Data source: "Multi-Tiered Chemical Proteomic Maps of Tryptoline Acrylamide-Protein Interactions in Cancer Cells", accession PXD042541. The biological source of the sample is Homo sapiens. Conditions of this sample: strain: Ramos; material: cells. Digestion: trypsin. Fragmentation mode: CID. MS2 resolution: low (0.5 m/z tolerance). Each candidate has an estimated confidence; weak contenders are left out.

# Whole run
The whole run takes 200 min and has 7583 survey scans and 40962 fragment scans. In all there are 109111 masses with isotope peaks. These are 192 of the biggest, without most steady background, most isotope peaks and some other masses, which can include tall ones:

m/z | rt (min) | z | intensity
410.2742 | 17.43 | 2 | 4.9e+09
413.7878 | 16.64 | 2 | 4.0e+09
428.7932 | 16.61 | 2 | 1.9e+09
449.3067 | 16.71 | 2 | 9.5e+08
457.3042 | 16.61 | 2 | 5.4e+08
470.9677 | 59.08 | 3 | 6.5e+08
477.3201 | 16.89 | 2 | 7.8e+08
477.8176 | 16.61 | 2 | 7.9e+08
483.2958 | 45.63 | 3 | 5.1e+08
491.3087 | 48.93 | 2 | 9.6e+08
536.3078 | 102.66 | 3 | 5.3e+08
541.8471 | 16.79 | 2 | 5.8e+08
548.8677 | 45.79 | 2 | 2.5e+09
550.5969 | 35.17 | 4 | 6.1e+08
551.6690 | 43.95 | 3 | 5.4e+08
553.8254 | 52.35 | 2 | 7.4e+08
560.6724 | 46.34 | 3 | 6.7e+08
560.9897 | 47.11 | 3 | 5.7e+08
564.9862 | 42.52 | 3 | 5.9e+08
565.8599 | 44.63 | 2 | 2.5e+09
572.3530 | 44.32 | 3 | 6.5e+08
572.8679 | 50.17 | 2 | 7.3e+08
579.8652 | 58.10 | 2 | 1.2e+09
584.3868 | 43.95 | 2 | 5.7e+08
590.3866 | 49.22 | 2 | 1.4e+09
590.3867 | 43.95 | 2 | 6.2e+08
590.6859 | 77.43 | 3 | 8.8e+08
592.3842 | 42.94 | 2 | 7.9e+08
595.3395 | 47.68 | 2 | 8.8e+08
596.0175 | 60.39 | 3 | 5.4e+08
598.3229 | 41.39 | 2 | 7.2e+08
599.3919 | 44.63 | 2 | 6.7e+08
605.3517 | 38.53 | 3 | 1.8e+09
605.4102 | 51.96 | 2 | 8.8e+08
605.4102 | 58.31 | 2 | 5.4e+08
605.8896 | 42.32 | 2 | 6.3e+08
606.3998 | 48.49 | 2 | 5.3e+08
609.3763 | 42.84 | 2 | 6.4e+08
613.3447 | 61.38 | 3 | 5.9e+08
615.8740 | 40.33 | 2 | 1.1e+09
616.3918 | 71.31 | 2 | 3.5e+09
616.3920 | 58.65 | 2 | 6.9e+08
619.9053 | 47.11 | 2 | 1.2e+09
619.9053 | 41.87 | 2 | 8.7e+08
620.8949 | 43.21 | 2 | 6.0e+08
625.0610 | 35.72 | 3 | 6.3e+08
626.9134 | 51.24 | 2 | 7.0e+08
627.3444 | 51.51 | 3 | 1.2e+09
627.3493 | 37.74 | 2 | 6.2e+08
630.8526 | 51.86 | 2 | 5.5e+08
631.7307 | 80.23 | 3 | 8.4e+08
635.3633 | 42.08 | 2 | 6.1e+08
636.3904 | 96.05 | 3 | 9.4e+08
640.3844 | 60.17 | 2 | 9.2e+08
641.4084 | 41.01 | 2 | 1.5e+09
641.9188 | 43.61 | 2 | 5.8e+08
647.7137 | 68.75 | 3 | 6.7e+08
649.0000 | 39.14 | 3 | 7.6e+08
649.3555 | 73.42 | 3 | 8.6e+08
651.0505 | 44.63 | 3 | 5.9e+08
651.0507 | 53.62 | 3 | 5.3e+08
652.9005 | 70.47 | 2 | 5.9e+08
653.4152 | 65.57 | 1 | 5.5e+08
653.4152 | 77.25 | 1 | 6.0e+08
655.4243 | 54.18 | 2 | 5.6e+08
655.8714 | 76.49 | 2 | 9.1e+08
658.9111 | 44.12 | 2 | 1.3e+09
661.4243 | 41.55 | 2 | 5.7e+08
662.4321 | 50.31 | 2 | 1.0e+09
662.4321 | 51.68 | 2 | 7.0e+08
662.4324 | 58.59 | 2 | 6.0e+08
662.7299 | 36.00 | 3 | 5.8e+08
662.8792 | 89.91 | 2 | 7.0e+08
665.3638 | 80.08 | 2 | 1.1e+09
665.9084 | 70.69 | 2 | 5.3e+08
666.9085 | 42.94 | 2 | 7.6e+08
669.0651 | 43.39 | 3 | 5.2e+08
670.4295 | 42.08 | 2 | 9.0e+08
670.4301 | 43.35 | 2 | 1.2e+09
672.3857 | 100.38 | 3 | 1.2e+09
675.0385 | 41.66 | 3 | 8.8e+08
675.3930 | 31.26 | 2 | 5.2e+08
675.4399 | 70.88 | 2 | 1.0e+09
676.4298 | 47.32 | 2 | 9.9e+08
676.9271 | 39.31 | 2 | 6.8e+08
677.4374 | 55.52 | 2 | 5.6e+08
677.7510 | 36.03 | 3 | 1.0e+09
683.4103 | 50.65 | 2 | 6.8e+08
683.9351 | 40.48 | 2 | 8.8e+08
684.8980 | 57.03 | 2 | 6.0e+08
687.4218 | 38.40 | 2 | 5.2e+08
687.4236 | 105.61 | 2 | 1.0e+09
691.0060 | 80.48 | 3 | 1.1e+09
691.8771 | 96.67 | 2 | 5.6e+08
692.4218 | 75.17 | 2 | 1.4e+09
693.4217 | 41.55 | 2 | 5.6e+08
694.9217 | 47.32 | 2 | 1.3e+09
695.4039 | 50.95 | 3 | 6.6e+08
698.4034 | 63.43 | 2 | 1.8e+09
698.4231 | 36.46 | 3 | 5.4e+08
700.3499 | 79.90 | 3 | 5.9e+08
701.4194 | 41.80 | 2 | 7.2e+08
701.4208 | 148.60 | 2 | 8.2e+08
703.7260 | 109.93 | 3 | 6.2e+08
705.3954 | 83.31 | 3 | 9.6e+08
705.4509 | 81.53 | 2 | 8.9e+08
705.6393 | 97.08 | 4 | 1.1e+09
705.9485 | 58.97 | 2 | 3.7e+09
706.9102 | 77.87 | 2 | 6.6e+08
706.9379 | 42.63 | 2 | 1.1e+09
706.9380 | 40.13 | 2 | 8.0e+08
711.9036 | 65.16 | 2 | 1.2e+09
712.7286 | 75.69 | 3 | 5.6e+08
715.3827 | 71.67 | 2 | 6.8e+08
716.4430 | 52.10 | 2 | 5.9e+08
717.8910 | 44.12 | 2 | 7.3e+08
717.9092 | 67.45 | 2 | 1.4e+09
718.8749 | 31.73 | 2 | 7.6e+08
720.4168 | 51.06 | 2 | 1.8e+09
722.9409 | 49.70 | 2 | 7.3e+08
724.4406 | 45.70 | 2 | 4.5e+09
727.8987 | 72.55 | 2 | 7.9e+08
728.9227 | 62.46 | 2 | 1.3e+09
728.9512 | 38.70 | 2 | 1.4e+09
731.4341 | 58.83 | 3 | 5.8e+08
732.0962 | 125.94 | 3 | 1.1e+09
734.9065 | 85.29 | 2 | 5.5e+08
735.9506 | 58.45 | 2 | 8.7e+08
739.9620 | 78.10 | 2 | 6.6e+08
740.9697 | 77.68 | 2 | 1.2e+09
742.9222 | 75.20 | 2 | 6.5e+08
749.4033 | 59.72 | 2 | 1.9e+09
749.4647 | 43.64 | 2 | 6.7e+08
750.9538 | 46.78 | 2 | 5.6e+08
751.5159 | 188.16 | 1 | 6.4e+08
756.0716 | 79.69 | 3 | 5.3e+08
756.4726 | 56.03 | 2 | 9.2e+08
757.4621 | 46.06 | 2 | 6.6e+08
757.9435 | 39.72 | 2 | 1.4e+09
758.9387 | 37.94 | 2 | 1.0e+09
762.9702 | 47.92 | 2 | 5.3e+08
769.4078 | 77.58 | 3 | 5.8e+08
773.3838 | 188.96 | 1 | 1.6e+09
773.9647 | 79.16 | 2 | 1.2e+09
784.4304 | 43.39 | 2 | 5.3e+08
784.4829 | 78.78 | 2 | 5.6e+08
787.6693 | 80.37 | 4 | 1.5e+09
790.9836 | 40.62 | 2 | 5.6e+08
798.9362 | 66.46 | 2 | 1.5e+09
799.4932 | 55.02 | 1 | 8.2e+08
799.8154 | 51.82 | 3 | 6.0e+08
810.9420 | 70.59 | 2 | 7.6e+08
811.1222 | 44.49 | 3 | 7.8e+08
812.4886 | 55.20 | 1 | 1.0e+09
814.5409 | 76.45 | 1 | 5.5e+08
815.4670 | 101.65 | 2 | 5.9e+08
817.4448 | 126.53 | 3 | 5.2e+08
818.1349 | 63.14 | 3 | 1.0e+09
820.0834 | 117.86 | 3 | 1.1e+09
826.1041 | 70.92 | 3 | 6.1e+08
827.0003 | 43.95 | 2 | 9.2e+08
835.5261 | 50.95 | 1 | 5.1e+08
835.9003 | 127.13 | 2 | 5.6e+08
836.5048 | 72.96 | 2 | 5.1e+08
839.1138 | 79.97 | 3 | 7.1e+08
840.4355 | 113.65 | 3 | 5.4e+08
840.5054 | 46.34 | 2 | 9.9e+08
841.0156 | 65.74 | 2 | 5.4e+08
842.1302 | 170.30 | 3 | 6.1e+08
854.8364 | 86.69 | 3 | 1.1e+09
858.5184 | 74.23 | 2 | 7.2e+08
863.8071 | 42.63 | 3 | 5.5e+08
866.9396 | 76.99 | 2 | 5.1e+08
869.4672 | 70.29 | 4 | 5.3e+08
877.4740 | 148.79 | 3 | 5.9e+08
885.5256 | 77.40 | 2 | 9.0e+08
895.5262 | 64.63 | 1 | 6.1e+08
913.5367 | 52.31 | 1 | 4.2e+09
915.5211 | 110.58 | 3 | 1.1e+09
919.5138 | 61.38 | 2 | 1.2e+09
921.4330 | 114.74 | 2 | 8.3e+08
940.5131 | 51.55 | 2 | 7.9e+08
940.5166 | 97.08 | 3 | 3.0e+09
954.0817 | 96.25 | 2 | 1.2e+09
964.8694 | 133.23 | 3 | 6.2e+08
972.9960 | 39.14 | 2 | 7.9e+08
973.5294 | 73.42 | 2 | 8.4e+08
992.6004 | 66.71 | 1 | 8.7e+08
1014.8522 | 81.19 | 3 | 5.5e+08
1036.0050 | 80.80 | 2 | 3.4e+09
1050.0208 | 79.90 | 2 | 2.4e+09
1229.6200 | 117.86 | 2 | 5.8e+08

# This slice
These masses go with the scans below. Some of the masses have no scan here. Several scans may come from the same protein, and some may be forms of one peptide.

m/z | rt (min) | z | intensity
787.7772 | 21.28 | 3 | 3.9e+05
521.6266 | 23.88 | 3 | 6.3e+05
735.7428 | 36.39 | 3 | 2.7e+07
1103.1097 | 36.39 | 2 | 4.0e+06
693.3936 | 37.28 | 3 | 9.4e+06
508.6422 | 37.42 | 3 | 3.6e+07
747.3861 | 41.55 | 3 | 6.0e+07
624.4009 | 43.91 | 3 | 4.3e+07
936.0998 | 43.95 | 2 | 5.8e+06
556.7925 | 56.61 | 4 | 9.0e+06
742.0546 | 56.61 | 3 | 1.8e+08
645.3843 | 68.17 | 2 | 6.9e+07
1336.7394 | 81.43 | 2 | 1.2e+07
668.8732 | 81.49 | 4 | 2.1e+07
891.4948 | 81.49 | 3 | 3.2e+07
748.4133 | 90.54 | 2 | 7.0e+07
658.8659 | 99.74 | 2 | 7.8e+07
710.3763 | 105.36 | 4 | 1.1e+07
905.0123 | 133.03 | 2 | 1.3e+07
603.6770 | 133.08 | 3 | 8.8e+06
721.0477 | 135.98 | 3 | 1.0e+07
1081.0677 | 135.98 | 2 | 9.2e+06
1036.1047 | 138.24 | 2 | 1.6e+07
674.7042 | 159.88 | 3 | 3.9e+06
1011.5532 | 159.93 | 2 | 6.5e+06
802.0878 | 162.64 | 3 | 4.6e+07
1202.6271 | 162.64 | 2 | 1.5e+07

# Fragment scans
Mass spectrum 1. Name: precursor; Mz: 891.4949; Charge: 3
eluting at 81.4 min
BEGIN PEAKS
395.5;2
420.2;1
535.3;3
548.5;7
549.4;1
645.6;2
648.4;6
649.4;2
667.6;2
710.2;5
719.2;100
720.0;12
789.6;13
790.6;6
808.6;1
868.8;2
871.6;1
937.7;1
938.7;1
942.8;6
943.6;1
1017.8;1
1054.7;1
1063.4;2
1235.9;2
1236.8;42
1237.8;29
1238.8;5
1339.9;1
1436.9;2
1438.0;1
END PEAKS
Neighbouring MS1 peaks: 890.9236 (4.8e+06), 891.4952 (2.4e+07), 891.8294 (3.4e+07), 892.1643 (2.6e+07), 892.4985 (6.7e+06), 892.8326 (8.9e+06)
Explained peaks: 548.5 (y2 +PK(tmtpro)); 789.6 (y5 +PGS); 395.5 (y5^2); 1339.9 (y10); 1436.9 (y11 +P); 719.2 (y11^2); 645.6 (b3 +(tmtpro)-LQV); 808.6 (b4 +Y); 937.7 (b5 +E); 1236.8 (b9); 942.8 (b15^2); 710.2 (y11-18^2); 549.4 (y2 M+1); 938.7 (b5 M+1); 1237.8 (b9 M+1); 1438.0 (y11 M+1)
Putative peptide: (tmtpro)-LQVYEGGGQPPPQDLPGSPK(tmtpro) (high, 90%)
Source protein: Kinesin-like protein KIF18B (KIF18B, Q86Y91)

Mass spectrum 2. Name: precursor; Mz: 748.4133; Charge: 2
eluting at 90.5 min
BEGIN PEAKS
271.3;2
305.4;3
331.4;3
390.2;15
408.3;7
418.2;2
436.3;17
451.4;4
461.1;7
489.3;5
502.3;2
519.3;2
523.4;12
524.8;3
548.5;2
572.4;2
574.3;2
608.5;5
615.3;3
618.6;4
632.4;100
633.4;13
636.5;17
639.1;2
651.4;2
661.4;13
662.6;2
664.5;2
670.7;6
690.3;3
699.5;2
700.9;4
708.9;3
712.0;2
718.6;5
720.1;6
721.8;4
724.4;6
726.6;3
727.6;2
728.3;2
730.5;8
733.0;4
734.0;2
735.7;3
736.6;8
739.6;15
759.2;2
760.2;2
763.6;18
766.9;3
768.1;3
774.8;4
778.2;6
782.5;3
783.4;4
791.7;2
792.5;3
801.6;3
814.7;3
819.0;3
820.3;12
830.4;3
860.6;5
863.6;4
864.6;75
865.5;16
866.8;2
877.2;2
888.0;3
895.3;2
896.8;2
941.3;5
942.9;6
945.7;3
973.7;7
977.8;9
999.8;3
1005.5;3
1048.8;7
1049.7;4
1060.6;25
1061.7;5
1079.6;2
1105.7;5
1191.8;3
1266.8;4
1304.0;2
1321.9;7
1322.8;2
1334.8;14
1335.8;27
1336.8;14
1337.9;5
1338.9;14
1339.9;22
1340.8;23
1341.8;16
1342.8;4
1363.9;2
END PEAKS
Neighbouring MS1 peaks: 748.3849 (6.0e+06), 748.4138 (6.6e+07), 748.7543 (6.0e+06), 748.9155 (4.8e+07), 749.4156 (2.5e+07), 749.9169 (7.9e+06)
Explained peaks: 519.3 (y5); 632.4 (y6 +L); 860.6 (y8 +ID); 973.7 (y9 +L); 1060.6 (y10 +S); 436.3 (b1 +(tmtpro)-M); 523.4 (b2 +S); 636.5 (b3 +L); 864.6 (b5 +ID); 977.8 (b6 +L); 1048.8 (b7 +A); 1105.7 (b8 +G); 1321.9 (b10 +SE); 502.3 (y5-17); 615.3 (y6-17); 730.5 (y7-17); 408.3 (a1); 608.5 (a3); 739.6 (parent-18^2); 633.4 (y6 M+1); 865.5 (b5 M+1); 1049.7 (b7 M+1); 1061.7 (y10 M+1); 1322.8 (b10 M+1)
Putative peptide: (tmtpro)-MSLIDLAGSER (very high, 99%)
Source protein: Kinesin-like protein KIF18B (KIF18B, Q86Y91) (or a close relative)

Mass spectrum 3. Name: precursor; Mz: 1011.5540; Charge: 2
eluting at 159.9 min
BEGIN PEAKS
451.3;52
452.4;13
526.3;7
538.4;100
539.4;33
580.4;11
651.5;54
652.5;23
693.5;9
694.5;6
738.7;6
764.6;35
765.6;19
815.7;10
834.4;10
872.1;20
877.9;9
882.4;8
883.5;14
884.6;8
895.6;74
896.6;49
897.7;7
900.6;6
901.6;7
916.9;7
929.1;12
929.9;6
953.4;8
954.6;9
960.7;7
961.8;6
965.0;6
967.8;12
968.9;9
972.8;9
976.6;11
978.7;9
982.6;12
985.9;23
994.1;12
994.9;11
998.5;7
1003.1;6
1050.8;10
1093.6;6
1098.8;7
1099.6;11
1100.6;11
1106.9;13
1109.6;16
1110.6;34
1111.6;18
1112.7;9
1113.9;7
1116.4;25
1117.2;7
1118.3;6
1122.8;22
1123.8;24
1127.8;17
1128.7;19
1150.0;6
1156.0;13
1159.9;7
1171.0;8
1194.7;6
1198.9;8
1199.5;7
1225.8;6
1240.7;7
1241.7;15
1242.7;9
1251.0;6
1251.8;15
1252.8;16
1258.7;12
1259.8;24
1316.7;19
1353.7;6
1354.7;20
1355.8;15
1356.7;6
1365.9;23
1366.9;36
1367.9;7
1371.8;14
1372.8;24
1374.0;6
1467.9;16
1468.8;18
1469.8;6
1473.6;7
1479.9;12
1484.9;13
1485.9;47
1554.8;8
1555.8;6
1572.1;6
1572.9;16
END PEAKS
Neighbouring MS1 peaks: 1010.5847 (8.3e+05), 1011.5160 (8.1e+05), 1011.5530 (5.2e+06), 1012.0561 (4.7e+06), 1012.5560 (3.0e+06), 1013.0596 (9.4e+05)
Explained peaks: 451.3 (y1 +K(tmtpro)); 538.4 (y2 +S); 651.5 (y3 +L); 764.6 (y4 +L); 895.6 (y5 +M); 1122.8 (y7 +NI); 1251.8 (y8 +E); 1365.9 (y9 +N); 900.6 (b7); 1258.7 (b10 +NIM); 1371.8 (b11 +L); 1484.9 (b12 +L); 526.3 (b4-18); 882.4 (b7-18); 883.5 (b7-17); 1109.6 (b9-18); 1110.6 (b9-17); 1240.7 (b10-18); 1241.7 (b10-17); 1353.7 (b11-18); 1354.7 (b11-17); 1467.9 (b12-17); 1554.8 (b13-17); 1099.6 (a9); 452.4 (y1 M+1); 539.4 (y2 M+1); 652.5 (y3 M+1); 765.6 (y4 M+1); 884.6 (b7-17 M+1); 896.6 (y5 M+1); 1111.6 (b9-17 M+1); 1242.7 (b10-17 M+1); 1355.8 (b11-17 M+1); 1468.8 (b12-17 M+1); 1555.8 (b13-17 M+1)
Putative peptide: EWDLLNENIMLLSK(tmtpro) (very high, 99%)
Source protein: 26S proteasome non-ATPase regulatory subunit 12 (PSMD12, O00232)

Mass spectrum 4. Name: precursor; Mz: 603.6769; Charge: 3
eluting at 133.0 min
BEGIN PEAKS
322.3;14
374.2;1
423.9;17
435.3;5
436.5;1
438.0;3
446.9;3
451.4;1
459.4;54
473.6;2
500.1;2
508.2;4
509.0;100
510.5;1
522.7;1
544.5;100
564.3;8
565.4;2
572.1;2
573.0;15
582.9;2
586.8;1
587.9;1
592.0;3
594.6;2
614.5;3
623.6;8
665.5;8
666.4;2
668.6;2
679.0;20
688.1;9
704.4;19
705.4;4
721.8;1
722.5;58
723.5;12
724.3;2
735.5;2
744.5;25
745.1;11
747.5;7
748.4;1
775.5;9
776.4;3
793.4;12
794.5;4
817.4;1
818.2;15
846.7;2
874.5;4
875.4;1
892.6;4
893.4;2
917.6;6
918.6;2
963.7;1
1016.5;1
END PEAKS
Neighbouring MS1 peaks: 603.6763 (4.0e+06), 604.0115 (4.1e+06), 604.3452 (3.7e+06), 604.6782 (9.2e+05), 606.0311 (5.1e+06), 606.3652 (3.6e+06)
Explained peaks: 322.3 (y2 +FR); 435.3 (y3 +L); 564.3 (y4 +E); 665.5 (y5 +T); 722.5 (y6 +G); 793.4 (y7 +A); 892.6 (y8 +V); 446.9 (y8^2); 747.5 (b4); 846.7 (b5 +V); 423.9 (b5^2); 917.6 (b6 +A); 459.4 (b6^2); 509.0 (b7^2 +V); 544.5 (b8^2 +A); 573.0 (b9^2 +G); 623.6 (b10^2 +T); 688.1 (b11^2 +E); 744.5 (b12^2 +L); 818.2 (b13^2 +F); 704.4 (y6-18); 775.5 (y7-18); 874.5 (y8-18); 438.0 (y8-18^2); 614.5 (b10-18^2); 679.0 (b11-18^2); 436.5 (y3 M+1); 565.4 (y4 M+1); 666.4 (y5 M+1); 705.4 (y6-18 M+1); 723.5 (y6 M+1); 748.4 (b4 M+1); 776.4 (y7-18 M+1); 794.5 (y7 M+1); 875.4 (y8-18 M+1); 893.4 (y8 M+1); 918.6 (b6 M+1)
Putative peptide: (tmtpro)-EALEVAVAGTELFR (very high, 99%)
Source protein: U3 small nucleolar RNA-associated protein 6 homolog (UTP6, Q9NYH9)

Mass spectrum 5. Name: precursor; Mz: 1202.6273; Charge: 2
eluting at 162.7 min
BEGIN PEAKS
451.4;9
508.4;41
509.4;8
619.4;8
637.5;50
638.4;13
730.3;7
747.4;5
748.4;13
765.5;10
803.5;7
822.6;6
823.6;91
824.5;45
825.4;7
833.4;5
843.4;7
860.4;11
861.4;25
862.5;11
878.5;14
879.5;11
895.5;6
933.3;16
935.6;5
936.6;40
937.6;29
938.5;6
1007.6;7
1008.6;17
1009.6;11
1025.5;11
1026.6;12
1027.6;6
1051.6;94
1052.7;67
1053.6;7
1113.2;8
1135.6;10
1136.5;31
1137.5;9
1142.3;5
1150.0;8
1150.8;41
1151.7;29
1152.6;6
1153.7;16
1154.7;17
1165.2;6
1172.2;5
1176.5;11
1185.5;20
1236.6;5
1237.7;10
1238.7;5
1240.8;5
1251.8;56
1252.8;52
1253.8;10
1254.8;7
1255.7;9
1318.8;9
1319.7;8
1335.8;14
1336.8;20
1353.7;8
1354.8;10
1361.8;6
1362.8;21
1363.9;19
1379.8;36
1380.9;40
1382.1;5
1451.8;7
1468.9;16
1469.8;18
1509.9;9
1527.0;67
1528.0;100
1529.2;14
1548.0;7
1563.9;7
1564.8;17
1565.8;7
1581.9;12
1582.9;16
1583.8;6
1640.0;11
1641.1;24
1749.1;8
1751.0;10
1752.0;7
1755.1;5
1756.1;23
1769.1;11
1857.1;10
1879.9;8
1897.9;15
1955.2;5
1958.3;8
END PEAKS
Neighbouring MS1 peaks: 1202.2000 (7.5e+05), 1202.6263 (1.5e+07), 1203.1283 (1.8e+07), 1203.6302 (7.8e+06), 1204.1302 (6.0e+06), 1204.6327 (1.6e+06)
Explained peaks: 451.4 (y1 +K(tmtpro)); 508.4 (y2 +G); 637.5 (y3 +E); 823.6 (y4 +W); 936.6 (y5 +L); 1051.6 (y6 +D); 1150.8 (y7 +V); 1251.8 (y8 +T); 1379.8 (y9 +Q); 1527.0 (y10 +F); 1640.0 (y11 +I); 1755.1 (y12 +D); 765.5 (b7); 878.5 (b8 +I); 1025.5 (b9 +F); 1153.7 (b10 +Q); 1353.7 (b12 +TV); 1468.9 (b13 +D); 1581.9 (b14 +L); 619.4 (y3-18); 1361.8 (y9-18); 1362.8 (y9-17); 1509.9 (y10-17); 747.4 (b7-18); 748.4 (b7-17); 860.4 (b8-18); 861.4 (b8-17); 1007.6 (b9-18); 1008.6 (b9-17); 1135.6 (b10-18); 1236.6 (b11-18); 1237.7 (b11-17); 1335.8 (b12-18); 1336.8 (b12-17); 1451.8 (b13-17); 1563.9 (b14-18); 1564.8 (b14-17); 1751.0 (b15-17); 1879.9 (b16-17); 509.4 (y2 M+1); 638.4 (y3 M+1); 824.5 (y4 M+1); 862.5 (b8-17 M+1); 937.6 (y5 M+1); 1009.6 (b9-17 M+1); 1052.7 (y6 M+1); 1151.7 (y7 M+1); 1238.7 (b11-17 M+1); 1252.8 (y8 M+1); 1363.9 (y9-17 M+1); 1469.8 (b13 M+1); 1565.8 (b14-17 M+1); 1752.0 (b15-17 M+1)
Putative peptide: YGINTTDIFQTVDLWEGK(tmtpro) (very high, 99%)
Source protein: Transgelin-2 (TAGLN2, P37802)

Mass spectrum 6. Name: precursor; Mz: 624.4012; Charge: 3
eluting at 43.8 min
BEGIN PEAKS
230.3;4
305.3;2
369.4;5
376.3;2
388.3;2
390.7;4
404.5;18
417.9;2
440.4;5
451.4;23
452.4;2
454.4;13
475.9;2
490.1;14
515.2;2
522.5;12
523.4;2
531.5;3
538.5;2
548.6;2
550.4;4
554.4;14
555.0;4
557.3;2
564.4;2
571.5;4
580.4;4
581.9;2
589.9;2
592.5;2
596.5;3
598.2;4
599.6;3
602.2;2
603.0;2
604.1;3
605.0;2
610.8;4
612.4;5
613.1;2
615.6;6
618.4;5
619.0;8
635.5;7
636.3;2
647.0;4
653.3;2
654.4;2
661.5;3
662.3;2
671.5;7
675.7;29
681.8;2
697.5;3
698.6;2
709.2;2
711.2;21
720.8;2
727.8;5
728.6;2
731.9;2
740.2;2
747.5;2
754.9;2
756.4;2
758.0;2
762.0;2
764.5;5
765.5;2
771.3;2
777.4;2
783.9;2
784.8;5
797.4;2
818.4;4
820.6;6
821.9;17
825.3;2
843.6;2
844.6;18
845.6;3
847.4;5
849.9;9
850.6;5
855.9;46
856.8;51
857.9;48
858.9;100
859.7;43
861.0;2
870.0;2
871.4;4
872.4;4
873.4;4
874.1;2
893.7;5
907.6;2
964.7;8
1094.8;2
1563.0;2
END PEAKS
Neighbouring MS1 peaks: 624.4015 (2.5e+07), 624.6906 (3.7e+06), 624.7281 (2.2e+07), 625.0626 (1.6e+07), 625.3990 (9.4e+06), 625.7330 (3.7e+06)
Explained peaks: 451.4 (y1 +K(tmtpro)); 522.5 (y2 +A); 635.5 (y3 +L); 764.5 (y4 +E); 893.7 (y5 +E); 964.7 (y6 +A); 369.4 (b1^2 +(tmtpro)-K(tmtpro)); 454.4 (b3^2 +AV); 490.1 (b4^2 +A); 554.4 (b5^2 +E); 619.0 (b6^2 +E); 675.7 (b7^2 +L); 711.2 (b8^2 +A); 452.4 (y1 M+1); 765.5 (y4 M+1)
Putative peptide: (tmtpro)-K(tmtpro)AVAEELAK(tmtpro) (very high, 99%)
Source protein: FAST kinase domain-containing protein 4 (TBRG4, Q969Z0)

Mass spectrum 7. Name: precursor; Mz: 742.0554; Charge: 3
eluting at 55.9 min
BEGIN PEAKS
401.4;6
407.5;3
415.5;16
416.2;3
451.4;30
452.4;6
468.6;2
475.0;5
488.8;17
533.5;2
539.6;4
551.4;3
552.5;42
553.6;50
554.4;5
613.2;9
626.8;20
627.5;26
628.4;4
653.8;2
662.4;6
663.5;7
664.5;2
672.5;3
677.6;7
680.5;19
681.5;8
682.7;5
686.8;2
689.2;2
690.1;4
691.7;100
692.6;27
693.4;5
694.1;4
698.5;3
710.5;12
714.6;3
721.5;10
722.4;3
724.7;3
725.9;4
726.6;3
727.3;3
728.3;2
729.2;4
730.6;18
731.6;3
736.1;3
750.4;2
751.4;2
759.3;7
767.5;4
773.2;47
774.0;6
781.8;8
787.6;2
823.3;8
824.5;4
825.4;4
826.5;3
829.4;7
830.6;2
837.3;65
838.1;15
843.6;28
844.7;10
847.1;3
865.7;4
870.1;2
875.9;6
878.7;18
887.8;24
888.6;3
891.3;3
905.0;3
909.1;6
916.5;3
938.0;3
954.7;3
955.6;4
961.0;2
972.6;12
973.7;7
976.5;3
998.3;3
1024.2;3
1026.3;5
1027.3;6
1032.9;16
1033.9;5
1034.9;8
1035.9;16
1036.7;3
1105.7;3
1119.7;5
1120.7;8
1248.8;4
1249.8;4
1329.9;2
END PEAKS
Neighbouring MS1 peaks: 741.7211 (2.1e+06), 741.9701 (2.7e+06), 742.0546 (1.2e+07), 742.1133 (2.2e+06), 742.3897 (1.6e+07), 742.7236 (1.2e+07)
Explained peaks: 451.4 (y1 +K(tmtpro)); 552.5 (y2 +T); 680.5 (y3 +Q); 843.6 (y4 +Y); 972.6 (y5 +E); 1119.7 (y6 +F); 1248.8 (y7 +E); 698.5 (y8^2 +F); 829.4 (b4); 415.5 (b4^2); 488.8 (b5^2 +F); 553.6 (b6^2 +E); 626.8 (b7^2 +F); 691.7 (b8^2 +E); 773.2 (b9^2 +Y); 837.3 (b10^2 +Q); 887.8 (b11^2 +T); 954.7 (y5-18); 955.6 (y5-17); 878.7 (b11-18^2); 452.4 (y1 M+1); 681.5 (y3 M+1); 830.6 (b4 M+1); 844.7 (y4 M+1); 973.7 (y5 M+1)
Putative peptide: (tmtpro)-MQQHFEFEYQTK(tmtpro) (very high, 99%)
Source protein: Asparagine synthetase [glutamine-hydrolyzing] (ASNS, P08243)

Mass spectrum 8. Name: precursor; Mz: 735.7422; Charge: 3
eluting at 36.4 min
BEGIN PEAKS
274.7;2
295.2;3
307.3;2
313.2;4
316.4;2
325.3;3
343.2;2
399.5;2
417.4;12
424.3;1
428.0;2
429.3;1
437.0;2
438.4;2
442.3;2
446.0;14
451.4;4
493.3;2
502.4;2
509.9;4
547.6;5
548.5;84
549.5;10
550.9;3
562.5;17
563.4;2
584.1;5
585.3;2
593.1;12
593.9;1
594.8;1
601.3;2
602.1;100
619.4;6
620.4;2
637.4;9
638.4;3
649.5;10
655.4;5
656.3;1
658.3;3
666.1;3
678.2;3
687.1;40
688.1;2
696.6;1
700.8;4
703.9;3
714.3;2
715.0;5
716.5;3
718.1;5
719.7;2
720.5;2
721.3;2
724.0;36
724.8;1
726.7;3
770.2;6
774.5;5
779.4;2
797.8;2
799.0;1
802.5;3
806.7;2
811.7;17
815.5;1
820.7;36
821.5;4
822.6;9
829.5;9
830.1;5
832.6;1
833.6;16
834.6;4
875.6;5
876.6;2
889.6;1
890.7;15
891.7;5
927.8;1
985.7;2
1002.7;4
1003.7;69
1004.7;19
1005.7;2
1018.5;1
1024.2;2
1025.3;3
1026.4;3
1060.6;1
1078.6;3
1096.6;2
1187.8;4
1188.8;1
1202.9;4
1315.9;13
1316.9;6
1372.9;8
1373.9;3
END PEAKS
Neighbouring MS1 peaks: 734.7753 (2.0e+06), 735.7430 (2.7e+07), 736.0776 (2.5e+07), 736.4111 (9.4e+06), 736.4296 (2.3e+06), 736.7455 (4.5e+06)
Explained peaks: 451.4 (y1 +K(tmtpro)); 548.5 (y2 +P); 649.5 (y3 +T); 325.3 (y3^2); 833.6 (y5 +PS); 417.4 (y5^2); 890.7 (y6 +G); 446.0 (y6^2); 509.9 (y7^2 +Q); 1202.9 (y9 +PS); 602.1 (y9^2); 666.1 (y10^2 +Q); 716.5 (y11^2 +T); 822.6 (y13^2 +PD); 562.5 (b3 +(tmtpro)-GSL); 774.5 (b5 +PD); 875.6 (b6 +T); 1003.7 (b7 +Q); 550.9 (b8^2 +P); 1187.8 (b9 +S); 1315.9 (b10 +Q); 1372.9 (b11 +G); 687.1 (b11^2); 829.5 (b14^2 +PST); 593.1 (y9-18^2); 985.7 (b7-18); 820.7 (b14-18^2); 549.5 (y2 M+1); 563.4 (b3 M+1); 834.6 (y5 M+1); 876.6 (b6 M+1); 891.7 (y6 M+1); 1004.7 (b7 M+1); 1188.8 (b9 M+1); 1316.9 (b10 M+1); 1373.9 (b11 M+1)
Putative peptide: (tmtpro)-GSLPDTQPSQGPSTPK(tmtpro) (very high, 99%)
Source protein: Kinesin-like protein KIF18B (KIF18B, Q86Y91)

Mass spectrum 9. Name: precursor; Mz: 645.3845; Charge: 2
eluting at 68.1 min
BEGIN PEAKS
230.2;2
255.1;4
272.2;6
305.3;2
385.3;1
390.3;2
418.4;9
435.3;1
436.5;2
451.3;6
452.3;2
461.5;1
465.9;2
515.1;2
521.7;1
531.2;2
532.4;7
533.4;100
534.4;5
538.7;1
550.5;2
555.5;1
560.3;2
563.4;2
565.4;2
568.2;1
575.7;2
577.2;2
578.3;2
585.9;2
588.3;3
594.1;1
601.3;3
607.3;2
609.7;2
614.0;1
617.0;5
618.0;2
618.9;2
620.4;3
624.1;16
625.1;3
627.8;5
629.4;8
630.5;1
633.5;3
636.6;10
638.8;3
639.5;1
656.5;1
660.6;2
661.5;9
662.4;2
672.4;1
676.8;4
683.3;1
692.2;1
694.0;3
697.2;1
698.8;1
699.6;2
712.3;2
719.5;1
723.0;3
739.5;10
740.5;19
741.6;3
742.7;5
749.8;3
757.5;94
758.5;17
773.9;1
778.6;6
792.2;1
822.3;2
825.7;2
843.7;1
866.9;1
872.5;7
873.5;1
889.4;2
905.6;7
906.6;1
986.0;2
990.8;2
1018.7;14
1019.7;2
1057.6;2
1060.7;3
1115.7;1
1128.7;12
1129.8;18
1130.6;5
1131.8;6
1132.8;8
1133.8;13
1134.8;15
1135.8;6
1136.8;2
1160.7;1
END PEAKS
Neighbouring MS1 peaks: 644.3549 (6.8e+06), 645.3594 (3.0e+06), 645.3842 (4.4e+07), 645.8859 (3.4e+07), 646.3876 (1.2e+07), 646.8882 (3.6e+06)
Explained peaks: 272.2 (y2 +PR); 532.4 (y4 +FI); 629.4 (y5 +P); 757.5 (y6 +Q); 872.5 (y7 +D); 418.4 (b1 +(tmtpro)-L); 533.4 (b2 +D); 661.5 (b3 +Q); 758.5 (b4 +P); 905.6 (b5 +F); 1018.7 (b6 +I); 739.5 (y6-18); 633.5 (a3); 740.5 (b4-18 or y6-17); 636.6 (parent-18^2); 534.4 (b2 M+1); 630.5 (y5 M+1); 662.4 (b3 M+1); 873.5 (y7 M+1); 906.6 (b5 M+1); 1019.7 (b6 M+1)
Putative peptide: (tmtpro)-LDQPFIPR (very high, 99%)
Source protein: Kinesin-like protein KIF18B (KIF18B, Q86Y91)

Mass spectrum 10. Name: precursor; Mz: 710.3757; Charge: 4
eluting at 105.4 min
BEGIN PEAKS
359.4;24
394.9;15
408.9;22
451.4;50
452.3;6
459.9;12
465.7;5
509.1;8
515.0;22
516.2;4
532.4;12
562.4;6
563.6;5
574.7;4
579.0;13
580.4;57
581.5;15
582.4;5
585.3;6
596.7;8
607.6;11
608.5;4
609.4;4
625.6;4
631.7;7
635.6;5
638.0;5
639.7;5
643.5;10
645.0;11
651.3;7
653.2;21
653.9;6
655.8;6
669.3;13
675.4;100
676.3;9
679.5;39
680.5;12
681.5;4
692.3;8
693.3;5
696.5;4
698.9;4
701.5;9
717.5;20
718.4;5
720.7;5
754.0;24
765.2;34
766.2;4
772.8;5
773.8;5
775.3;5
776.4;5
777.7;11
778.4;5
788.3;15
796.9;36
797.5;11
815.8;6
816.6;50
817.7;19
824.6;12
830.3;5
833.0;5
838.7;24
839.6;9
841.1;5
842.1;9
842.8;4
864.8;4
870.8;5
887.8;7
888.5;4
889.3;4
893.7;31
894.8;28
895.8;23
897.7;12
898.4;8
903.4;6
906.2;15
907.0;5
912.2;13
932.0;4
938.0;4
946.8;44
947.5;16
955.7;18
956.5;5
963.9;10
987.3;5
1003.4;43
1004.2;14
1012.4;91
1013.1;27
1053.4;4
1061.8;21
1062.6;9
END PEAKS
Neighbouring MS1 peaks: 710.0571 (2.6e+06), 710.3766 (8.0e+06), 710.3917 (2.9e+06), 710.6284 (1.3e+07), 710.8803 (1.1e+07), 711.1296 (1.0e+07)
Explained peaks: 451.4 (y1 +K(tmtpro)); 580.4 (y2 +E); 717.5 (y3 +H); 359.4 (y3^2); 816.6 (y4 +V); 777.7 (y10^2); 842.1 (y11^2 +E); 906.2 (y12^2 +Q); 963.9 (y13^2 +D); 675.4 (y14^3 +P); 532.4 (b2 +(tmtpro)-LN); 679.5 (b3 +F); 515.0 (b6^2 +HPD); 579.0 (b7^2 +Q); 643.5 (b8^2 +E); 765.2 (b10^2 +DQ); 838.7 (b11^2 +F); 912.2 (b12^2 +F); 955.7 (b13^2 +S); 1061.8 (b15^2 +LV); 796.9 (b17^3 +HE); 408.9 (b4^2 or y4^2); 1012.4 (y14^2 or b14^2); 452.3 (y1 M+1); 581.5 (y2 M+1); 680.5 (b3 M+1); 718.4 (y3 M+1); 817.7 (y4 M+1)
Putative peptide: (tmtpro)-LNFHPDQEDQFFSLVHEK(tmtpro) (very high, 99%)
Source protein: FAST kinase domain-containing protein 4 (TBRG4, Q969Z0)

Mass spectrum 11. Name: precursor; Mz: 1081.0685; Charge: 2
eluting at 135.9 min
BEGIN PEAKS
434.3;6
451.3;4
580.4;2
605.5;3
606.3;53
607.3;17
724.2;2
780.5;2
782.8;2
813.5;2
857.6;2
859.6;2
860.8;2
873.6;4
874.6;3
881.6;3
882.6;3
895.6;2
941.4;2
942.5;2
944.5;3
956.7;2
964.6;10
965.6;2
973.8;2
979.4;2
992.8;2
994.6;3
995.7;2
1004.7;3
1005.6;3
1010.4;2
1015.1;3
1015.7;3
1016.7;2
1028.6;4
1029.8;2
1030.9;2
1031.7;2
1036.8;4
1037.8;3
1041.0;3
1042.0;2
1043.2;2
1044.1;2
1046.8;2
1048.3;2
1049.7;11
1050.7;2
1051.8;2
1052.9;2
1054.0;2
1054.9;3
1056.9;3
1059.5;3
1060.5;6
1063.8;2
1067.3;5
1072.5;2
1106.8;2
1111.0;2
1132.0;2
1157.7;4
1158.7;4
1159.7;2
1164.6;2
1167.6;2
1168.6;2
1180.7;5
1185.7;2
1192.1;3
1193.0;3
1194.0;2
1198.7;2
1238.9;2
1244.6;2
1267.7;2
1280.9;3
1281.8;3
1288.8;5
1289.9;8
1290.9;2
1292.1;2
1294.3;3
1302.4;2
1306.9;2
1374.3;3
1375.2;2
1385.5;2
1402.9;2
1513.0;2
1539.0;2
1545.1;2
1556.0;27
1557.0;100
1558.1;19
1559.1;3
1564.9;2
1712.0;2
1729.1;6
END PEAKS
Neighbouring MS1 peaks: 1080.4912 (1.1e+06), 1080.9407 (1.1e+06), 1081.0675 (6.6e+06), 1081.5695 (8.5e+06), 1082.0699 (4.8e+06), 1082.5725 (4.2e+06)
Explained peaks: 451.3 (y3 +LYR); 780.5 (y6 +TVE); 881.6 (y7 +T); 994.6 (y8 +L); 1157.7 (y9 +Y); 1288.8 (y10 +M); 1556.0 (y13 +PGI); 606.3 (b3 +(tmtpro)-EGD); 873.6 (b6 +PGI); 1004.7 (b7 +M); 1167.6 (b8 +Y); 1280.9 (b9 +L); 607.3 (b3 M+1); 1168.6 (b8 M+1)
Putative peptide: (tmtpro)-EGDPGIMYLTTVELYR (very high, 99%)
Source protein: Kinesin-like protein KIF18B (KIF18B, Q86Y91)

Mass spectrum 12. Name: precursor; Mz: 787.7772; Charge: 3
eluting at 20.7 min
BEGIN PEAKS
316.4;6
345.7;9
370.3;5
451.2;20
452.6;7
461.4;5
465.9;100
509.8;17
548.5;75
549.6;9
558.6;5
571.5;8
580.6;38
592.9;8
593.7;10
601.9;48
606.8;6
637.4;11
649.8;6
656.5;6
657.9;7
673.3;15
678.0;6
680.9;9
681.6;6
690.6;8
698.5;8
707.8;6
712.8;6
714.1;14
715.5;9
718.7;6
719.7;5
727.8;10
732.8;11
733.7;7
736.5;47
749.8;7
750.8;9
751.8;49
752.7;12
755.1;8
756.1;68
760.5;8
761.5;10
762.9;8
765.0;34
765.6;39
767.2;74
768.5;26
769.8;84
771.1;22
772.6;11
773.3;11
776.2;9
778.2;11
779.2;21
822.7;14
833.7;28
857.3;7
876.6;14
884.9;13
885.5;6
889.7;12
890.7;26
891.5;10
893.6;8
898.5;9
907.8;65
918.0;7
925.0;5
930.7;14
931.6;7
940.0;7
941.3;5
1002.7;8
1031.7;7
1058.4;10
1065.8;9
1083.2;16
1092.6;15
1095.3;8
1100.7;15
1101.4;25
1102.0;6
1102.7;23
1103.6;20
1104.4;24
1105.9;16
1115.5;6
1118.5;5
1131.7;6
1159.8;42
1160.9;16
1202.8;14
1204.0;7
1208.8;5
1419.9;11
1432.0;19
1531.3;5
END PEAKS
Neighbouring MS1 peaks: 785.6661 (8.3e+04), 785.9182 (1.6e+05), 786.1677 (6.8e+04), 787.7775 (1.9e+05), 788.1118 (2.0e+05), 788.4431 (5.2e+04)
Compared with scan 8, this peptide measures about 156.11 Da heavier. Recurring here: scan 8's y2, y5, y6, y9, y9^2 and y13^2. Shifted by that mass, divided by the ion's charge: that scan's b5 to 930.7 (b6 here), b6 to 1031.7 (b7 here), b7 to 1159.8 (b8 here), b11^2 to 765.0 (b12^2 here), b14^2 to 907.8 (b15^2 here).
Explained peaks: 548.5 (y2 +PK(tmtpro)); 736.5 (y4 +ST); 833.7 (y5 +P); 890.7 (y6 +G); 1202.8 (y9 +PSQ); 601.9 (y9^2); 1432.0 (y11 +TQ); 822.7 (y13^2 +PD); 461.4 (b1 +(tmtpro)-R); 930.7 (b6); 465.9 (b6^2); 1031.7 (b7 +T); 1159.8 (b8 +Q); 580.6 (b8^2); 765.0 (b12^2); 857.3 (b14^2 +PS); 907.8 (b15^2 +T); 571.5 (b8-18^2); 756.1 (b12-18^2); 549.6 (y2 M+1); 891.5 (y6 M+1); 931.6 (b6 M+1); 1160.9 (b8 M+1)
Putative peptide: (tmtpro)-RGSLPDTQPSQGPSTPK(tmtpro) (very high, 99%)
Source protein: Kinesin-like protein KIF18B (KIF18B, Q86Y91)

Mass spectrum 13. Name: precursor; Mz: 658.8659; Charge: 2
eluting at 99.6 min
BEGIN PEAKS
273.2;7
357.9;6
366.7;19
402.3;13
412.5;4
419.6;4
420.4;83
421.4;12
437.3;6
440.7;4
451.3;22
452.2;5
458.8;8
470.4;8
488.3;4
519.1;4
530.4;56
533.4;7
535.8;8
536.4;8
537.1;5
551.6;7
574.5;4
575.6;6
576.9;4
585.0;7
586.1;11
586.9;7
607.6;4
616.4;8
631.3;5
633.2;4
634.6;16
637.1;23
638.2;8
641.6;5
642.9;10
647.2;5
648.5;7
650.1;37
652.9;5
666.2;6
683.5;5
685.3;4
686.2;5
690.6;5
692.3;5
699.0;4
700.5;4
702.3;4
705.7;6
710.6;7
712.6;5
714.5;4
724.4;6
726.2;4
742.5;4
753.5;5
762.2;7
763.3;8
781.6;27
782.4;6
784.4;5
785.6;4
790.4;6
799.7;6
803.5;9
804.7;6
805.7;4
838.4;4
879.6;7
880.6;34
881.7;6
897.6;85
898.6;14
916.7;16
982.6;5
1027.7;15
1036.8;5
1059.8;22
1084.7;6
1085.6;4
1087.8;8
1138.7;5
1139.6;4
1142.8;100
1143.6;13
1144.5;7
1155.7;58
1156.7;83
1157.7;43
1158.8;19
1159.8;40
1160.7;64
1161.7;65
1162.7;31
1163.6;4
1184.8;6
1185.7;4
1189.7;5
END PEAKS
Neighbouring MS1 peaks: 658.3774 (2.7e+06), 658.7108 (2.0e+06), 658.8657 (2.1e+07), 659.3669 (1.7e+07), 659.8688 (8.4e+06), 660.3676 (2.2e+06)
Explained peaks: 437.3 (y3 +FDR); 536.4 (y4 +V); 683.5 (y5 +F); 897.6 (y7 +LT); 420.4 (b1 +(tmtpro)-D); 533.4 (b2 +L); 634.6 (b3 +T); 781.6 (b4 +F); 880.6 (b5 +V); 1027.7 (b6 +F); 1142.8 (b7 +D); 273.2 (y2-17); 879.6 (y7-18); 616.4 (b3-18); 753.5 (a4); 650.1 (parent-18^2); 421.4 (b1 M+1); 881.7 (b5 M+1); 898.6 (y7 M+1); 1143.6 (b7 M+1)
Putative peptide: (tmtpro)-DLTFVFDR (very high, 99%)
Source protein: Kinesin-like protein KIF18B (KIF18B, Q86Y91)

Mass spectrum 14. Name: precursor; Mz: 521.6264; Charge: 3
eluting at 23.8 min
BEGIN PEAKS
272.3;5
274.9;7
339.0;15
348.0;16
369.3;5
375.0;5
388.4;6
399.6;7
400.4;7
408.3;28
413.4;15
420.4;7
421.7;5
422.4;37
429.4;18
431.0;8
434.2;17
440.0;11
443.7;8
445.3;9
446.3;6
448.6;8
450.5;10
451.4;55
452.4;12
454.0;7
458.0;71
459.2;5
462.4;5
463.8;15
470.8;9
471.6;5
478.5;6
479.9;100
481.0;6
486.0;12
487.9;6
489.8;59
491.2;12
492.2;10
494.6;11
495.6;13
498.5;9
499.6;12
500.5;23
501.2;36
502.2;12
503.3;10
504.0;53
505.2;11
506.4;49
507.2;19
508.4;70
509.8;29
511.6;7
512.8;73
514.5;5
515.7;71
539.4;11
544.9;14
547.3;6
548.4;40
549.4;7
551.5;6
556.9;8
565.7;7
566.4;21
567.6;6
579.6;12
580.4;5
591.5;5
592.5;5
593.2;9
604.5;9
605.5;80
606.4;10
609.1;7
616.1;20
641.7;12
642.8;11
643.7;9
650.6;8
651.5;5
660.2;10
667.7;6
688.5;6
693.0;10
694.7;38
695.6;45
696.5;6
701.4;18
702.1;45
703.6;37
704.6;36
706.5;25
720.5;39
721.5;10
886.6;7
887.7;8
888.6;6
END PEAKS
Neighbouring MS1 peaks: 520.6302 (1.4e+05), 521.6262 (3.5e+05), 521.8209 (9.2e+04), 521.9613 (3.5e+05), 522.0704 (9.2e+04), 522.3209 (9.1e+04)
Explained peaks: 451.4 (y1 +K(tmtpro)); 720.5 (y4 +DGP); 429.4 (y5^2 +H); 706.5 (b4); 422.4 (b5^2 +H); 556.9 (b8^2 +DGP); 470.8 (b6-18^2 or y6-18^2); 479.9 (y6^2 or b6^2); 508.4 (y7^2 or b7^2); 548.4 (y2 or b2); 605.5 (y3 or b3); 515.7 (parent-18^3); 452.4 (y1 M+1); 721.5 (y4 M+1)
Putative peptide: (tmtpro)-WGGTHDGPK(tmtpro) (very high, 99%)
Source protein: Kinesin-like protein KIF18B (KIF18B, Q86Y91)

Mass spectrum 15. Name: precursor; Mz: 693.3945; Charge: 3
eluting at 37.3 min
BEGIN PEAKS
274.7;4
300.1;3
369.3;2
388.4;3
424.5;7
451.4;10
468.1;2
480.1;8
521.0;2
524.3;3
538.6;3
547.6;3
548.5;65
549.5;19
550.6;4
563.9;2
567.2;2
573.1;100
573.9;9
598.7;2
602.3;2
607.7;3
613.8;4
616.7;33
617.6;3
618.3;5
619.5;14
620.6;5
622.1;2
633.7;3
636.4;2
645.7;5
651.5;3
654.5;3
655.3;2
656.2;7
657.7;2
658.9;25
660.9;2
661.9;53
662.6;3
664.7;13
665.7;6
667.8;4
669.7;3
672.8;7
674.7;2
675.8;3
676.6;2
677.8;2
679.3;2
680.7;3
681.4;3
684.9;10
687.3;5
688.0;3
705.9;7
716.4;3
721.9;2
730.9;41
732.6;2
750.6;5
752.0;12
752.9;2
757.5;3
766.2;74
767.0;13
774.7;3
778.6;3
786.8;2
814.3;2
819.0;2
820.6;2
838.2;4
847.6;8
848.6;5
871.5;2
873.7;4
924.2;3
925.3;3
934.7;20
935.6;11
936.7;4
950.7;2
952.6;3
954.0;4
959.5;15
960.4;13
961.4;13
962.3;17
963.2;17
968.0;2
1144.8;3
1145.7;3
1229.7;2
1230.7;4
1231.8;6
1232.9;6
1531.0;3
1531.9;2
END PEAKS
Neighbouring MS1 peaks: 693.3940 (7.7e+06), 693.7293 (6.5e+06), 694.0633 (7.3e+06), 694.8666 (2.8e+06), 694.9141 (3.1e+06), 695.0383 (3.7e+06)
Explained peaks: 451.4 (y1 +K(tmtpro)); 548.5 (y2 +P); 619.5 (y3 +A); 750.6 (y4 +M); 847.6 (y5 +P); 934.7 (y6 +S); 1144.8 (b8); 573.1 (b8^2); 1231.8 (b9 +S); 616.7 (b9^2); 664.7 (b10^2 +P); 1531.0 (b12 +MA); 766.2 (b12^2); 752.0 (y12-18^2); 549.5 (y2 M+1); 620.6 (y3 M+1); 848.6 (y5 M+1); 935.6 (y6 M+1); 1531.9 (b12 M+1)
Putative peptide: (tmtpro)-RPSALEADSPMAPK(tmtpro) (very high, 99%)
Source protein: Kinesin-like protein KIF18B (KIF18B, Q86Y91)

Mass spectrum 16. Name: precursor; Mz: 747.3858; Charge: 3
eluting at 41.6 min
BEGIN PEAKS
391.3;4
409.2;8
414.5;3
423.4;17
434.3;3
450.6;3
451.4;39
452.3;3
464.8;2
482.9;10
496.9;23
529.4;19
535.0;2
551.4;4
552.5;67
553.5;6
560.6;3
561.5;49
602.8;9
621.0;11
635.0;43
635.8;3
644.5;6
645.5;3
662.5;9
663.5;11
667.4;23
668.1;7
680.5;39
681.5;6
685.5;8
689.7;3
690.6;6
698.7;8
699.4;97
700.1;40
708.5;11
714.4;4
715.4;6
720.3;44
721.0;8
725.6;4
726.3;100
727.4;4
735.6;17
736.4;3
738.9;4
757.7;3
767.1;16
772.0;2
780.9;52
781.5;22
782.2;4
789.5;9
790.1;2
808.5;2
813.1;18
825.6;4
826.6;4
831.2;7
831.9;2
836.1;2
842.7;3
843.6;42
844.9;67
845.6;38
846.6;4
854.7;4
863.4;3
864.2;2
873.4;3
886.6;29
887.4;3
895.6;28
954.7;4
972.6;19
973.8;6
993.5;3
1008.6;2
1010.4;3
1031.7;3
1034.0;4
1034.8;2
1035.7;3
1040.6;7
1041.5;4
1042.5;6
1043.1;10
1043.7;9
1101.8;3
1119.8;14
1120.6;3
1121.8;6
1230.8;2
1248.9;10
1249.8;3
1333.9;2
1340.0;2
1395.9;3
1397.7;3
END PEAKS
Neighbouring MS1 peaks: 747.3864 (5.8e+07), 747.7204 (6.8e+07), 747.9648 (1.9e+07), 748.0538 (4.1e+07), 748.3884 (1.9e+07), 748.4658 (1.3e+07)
Compared with scan 7, the neutral mass is about 15.99 Da heavier. Shared peaks include scan 7's y1, y2, y3, y4, y5, y6, y7 and y8^2. Shifted by that mass, divided by the ion's charge: that scan's b4^2 to 423.4, b5^2 to 496.9, b6^2 to 561.5, b7^2 to 635.0, b8^2 to 699.4.
Explained peaks: 451.4 (y1 +K(tmtpro)); 552.5 (y2 +T); 680.5 (y3 +Q); 843.6 (y4 +Y); 972.6 (y5 +E); 1119.8 (y6 +F); 560.6 (y6^2); 1248.9 (y7 +E); 1395.9 (y8 +F); 698.7 (y8^2); 767.1 (y9^2 +H); 831.2 (y10^2 +Q); 708.5 (b3 +(tmtpro)-M(ox)QQ); 423.4 (b4^2 +H); 496.9 (b5^2 +F); 1121.8 (b6 +E); 561.5 (b6^2); 635.0 (b7^2 +F); 1397.7 (b8 +E); 699.4 (b8^2); 780.9 (b9^2 +Y); 844.9 (b10^2 +Q); 662.5 (y3-18); 663.5 (y3-17); 825.6 (y4-18); 954.7 (y5-18); 553.5 (y2 M+1); 681.5 (y3 M+1); 973.8 (y5 M+1); 1120.6 (y6 M+1); 1249.8 (y7 M+1)
Putative peptide: (tmtpro)-M(ox)QQHFEFEYQTK(tmtpro) (very high, 99%)
Source protein: Asparagine synthetase [glutamine-hydrolyzing] (ASNS, P08243)

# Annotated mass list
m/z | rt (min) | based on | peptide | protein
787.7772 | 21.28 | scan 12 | (tmtpro)-RGSLPDTQPSQGPSTPK(tmtpro) | KIF18B
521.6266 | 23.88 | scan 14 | (tmtpro)-WGGTHDGPK(tmtpro) | KIF18B
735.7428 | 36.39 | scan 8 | (tmtpro)-GSLPDTQPSQGPSTPK(tmtpro) | KIF18B
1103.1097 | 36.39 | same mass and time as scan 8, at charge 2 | (tmtpro)-GSLPDTQPSQGPSTPK(tmtpro) | KIF18B
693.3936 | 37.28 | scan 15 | (tmtpro)-RPSALEADSPMAPK(tmtpro) | KIF18B
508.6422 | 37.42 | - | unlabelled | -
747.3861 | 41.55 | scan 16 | (tmtpro)-M(ox)QQHFEFEYQTK(tmtpro) | ASNS
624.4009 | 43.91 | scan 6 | (tmtpro)-K(tmtpro)AVAEELAK(tmtpro) | TBRG4
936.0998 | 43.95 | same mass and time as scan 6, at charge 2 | (tmtpro)-K(tmtpro)AVAEELAK(tmtpro) | TBRG4
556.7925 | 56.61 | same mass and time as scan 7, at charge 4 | (tmtpro)-MQQHFEFEYQTK(tmtpro) | ASNS
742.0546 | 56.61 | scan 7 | (tmtpro)-MQQHFEFEYQTK(tmtpro) | ASNS
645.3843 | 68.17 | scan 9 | (tmtpro)-LDQPFIPR | KIF18B
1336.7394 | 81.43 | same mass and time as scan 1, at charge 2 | (tmtpro)-LQVYEGGGQPPPQDLPGSPK(tmtpro) | KIF18B
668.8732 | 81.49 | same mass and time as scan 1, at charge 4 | (tmtpro)-LQVYEGGGQPPPQDLPGSPK(tmtpro) | KIF18B
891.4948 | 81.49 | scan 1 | (tmtpro)-LQVYEGGGQPPPQDLPGSPK(tmtpro) | KIF18B
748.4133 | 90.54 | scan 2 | (tmtpro)-MSLIDLAGSER | KIF18B (or a close relative)
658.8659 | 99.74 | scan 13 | (tmtpro)-DLTFVFDR | KIF18B
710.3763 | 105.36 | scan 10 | (tmtpro)-LNFHPDQEDQFFSLVHEK(tmtpro) | TBRG4
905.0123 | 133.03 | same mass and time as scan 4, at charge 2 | (tmtpro)-EALEVAVAGTELFR | UTP6
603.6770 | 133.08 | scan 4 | (tmtpro)-EALEVAVAGTELFR | UTP6
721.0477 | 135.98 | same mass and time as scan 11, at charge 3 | (tmtpro)-EGDPGIMYLTTVELYR | KIF18B
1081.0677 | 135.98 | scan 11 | (tmtpro)-EGDPGIMYLTTVELYR | KIF18B
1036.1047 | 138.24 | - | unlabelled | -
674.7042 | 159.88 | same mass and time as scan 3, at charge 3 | EWDLLNENIMLLSK(tmtpro) | PSMD12
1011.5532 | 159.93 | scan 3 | EWDLLNENIMLLSK(tmtpro) | PSMD12
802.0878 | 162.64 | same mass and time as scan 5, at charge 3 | YGINTTDIFQTVDLWEGK(tmtpro) | TAGLN2
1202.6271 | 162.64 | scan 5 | YGINTTDIFQTVDLWEGK(tmtpro) | TAGLN2

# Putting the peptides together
- Scans 1, 2, 8, 9, 11, 12, 13, 14 and 15: 9 peptides of Kinesin-like protein KIF18B (KIF18B, Q86Y91). These scans cover residues 54-62, 67-74, 123-138, 250-260, 387-406, 631-644, 660-676 and 752-759 of its 852 residues. 1 of the peptides could also come from a close relative.
- Scans 6 and 10: 2 peptides of FAST kinase domain-containing protein 4 (TBRG4, Q969Z0). These scans cover residues 379-396 and 623-631 of its 631 residues.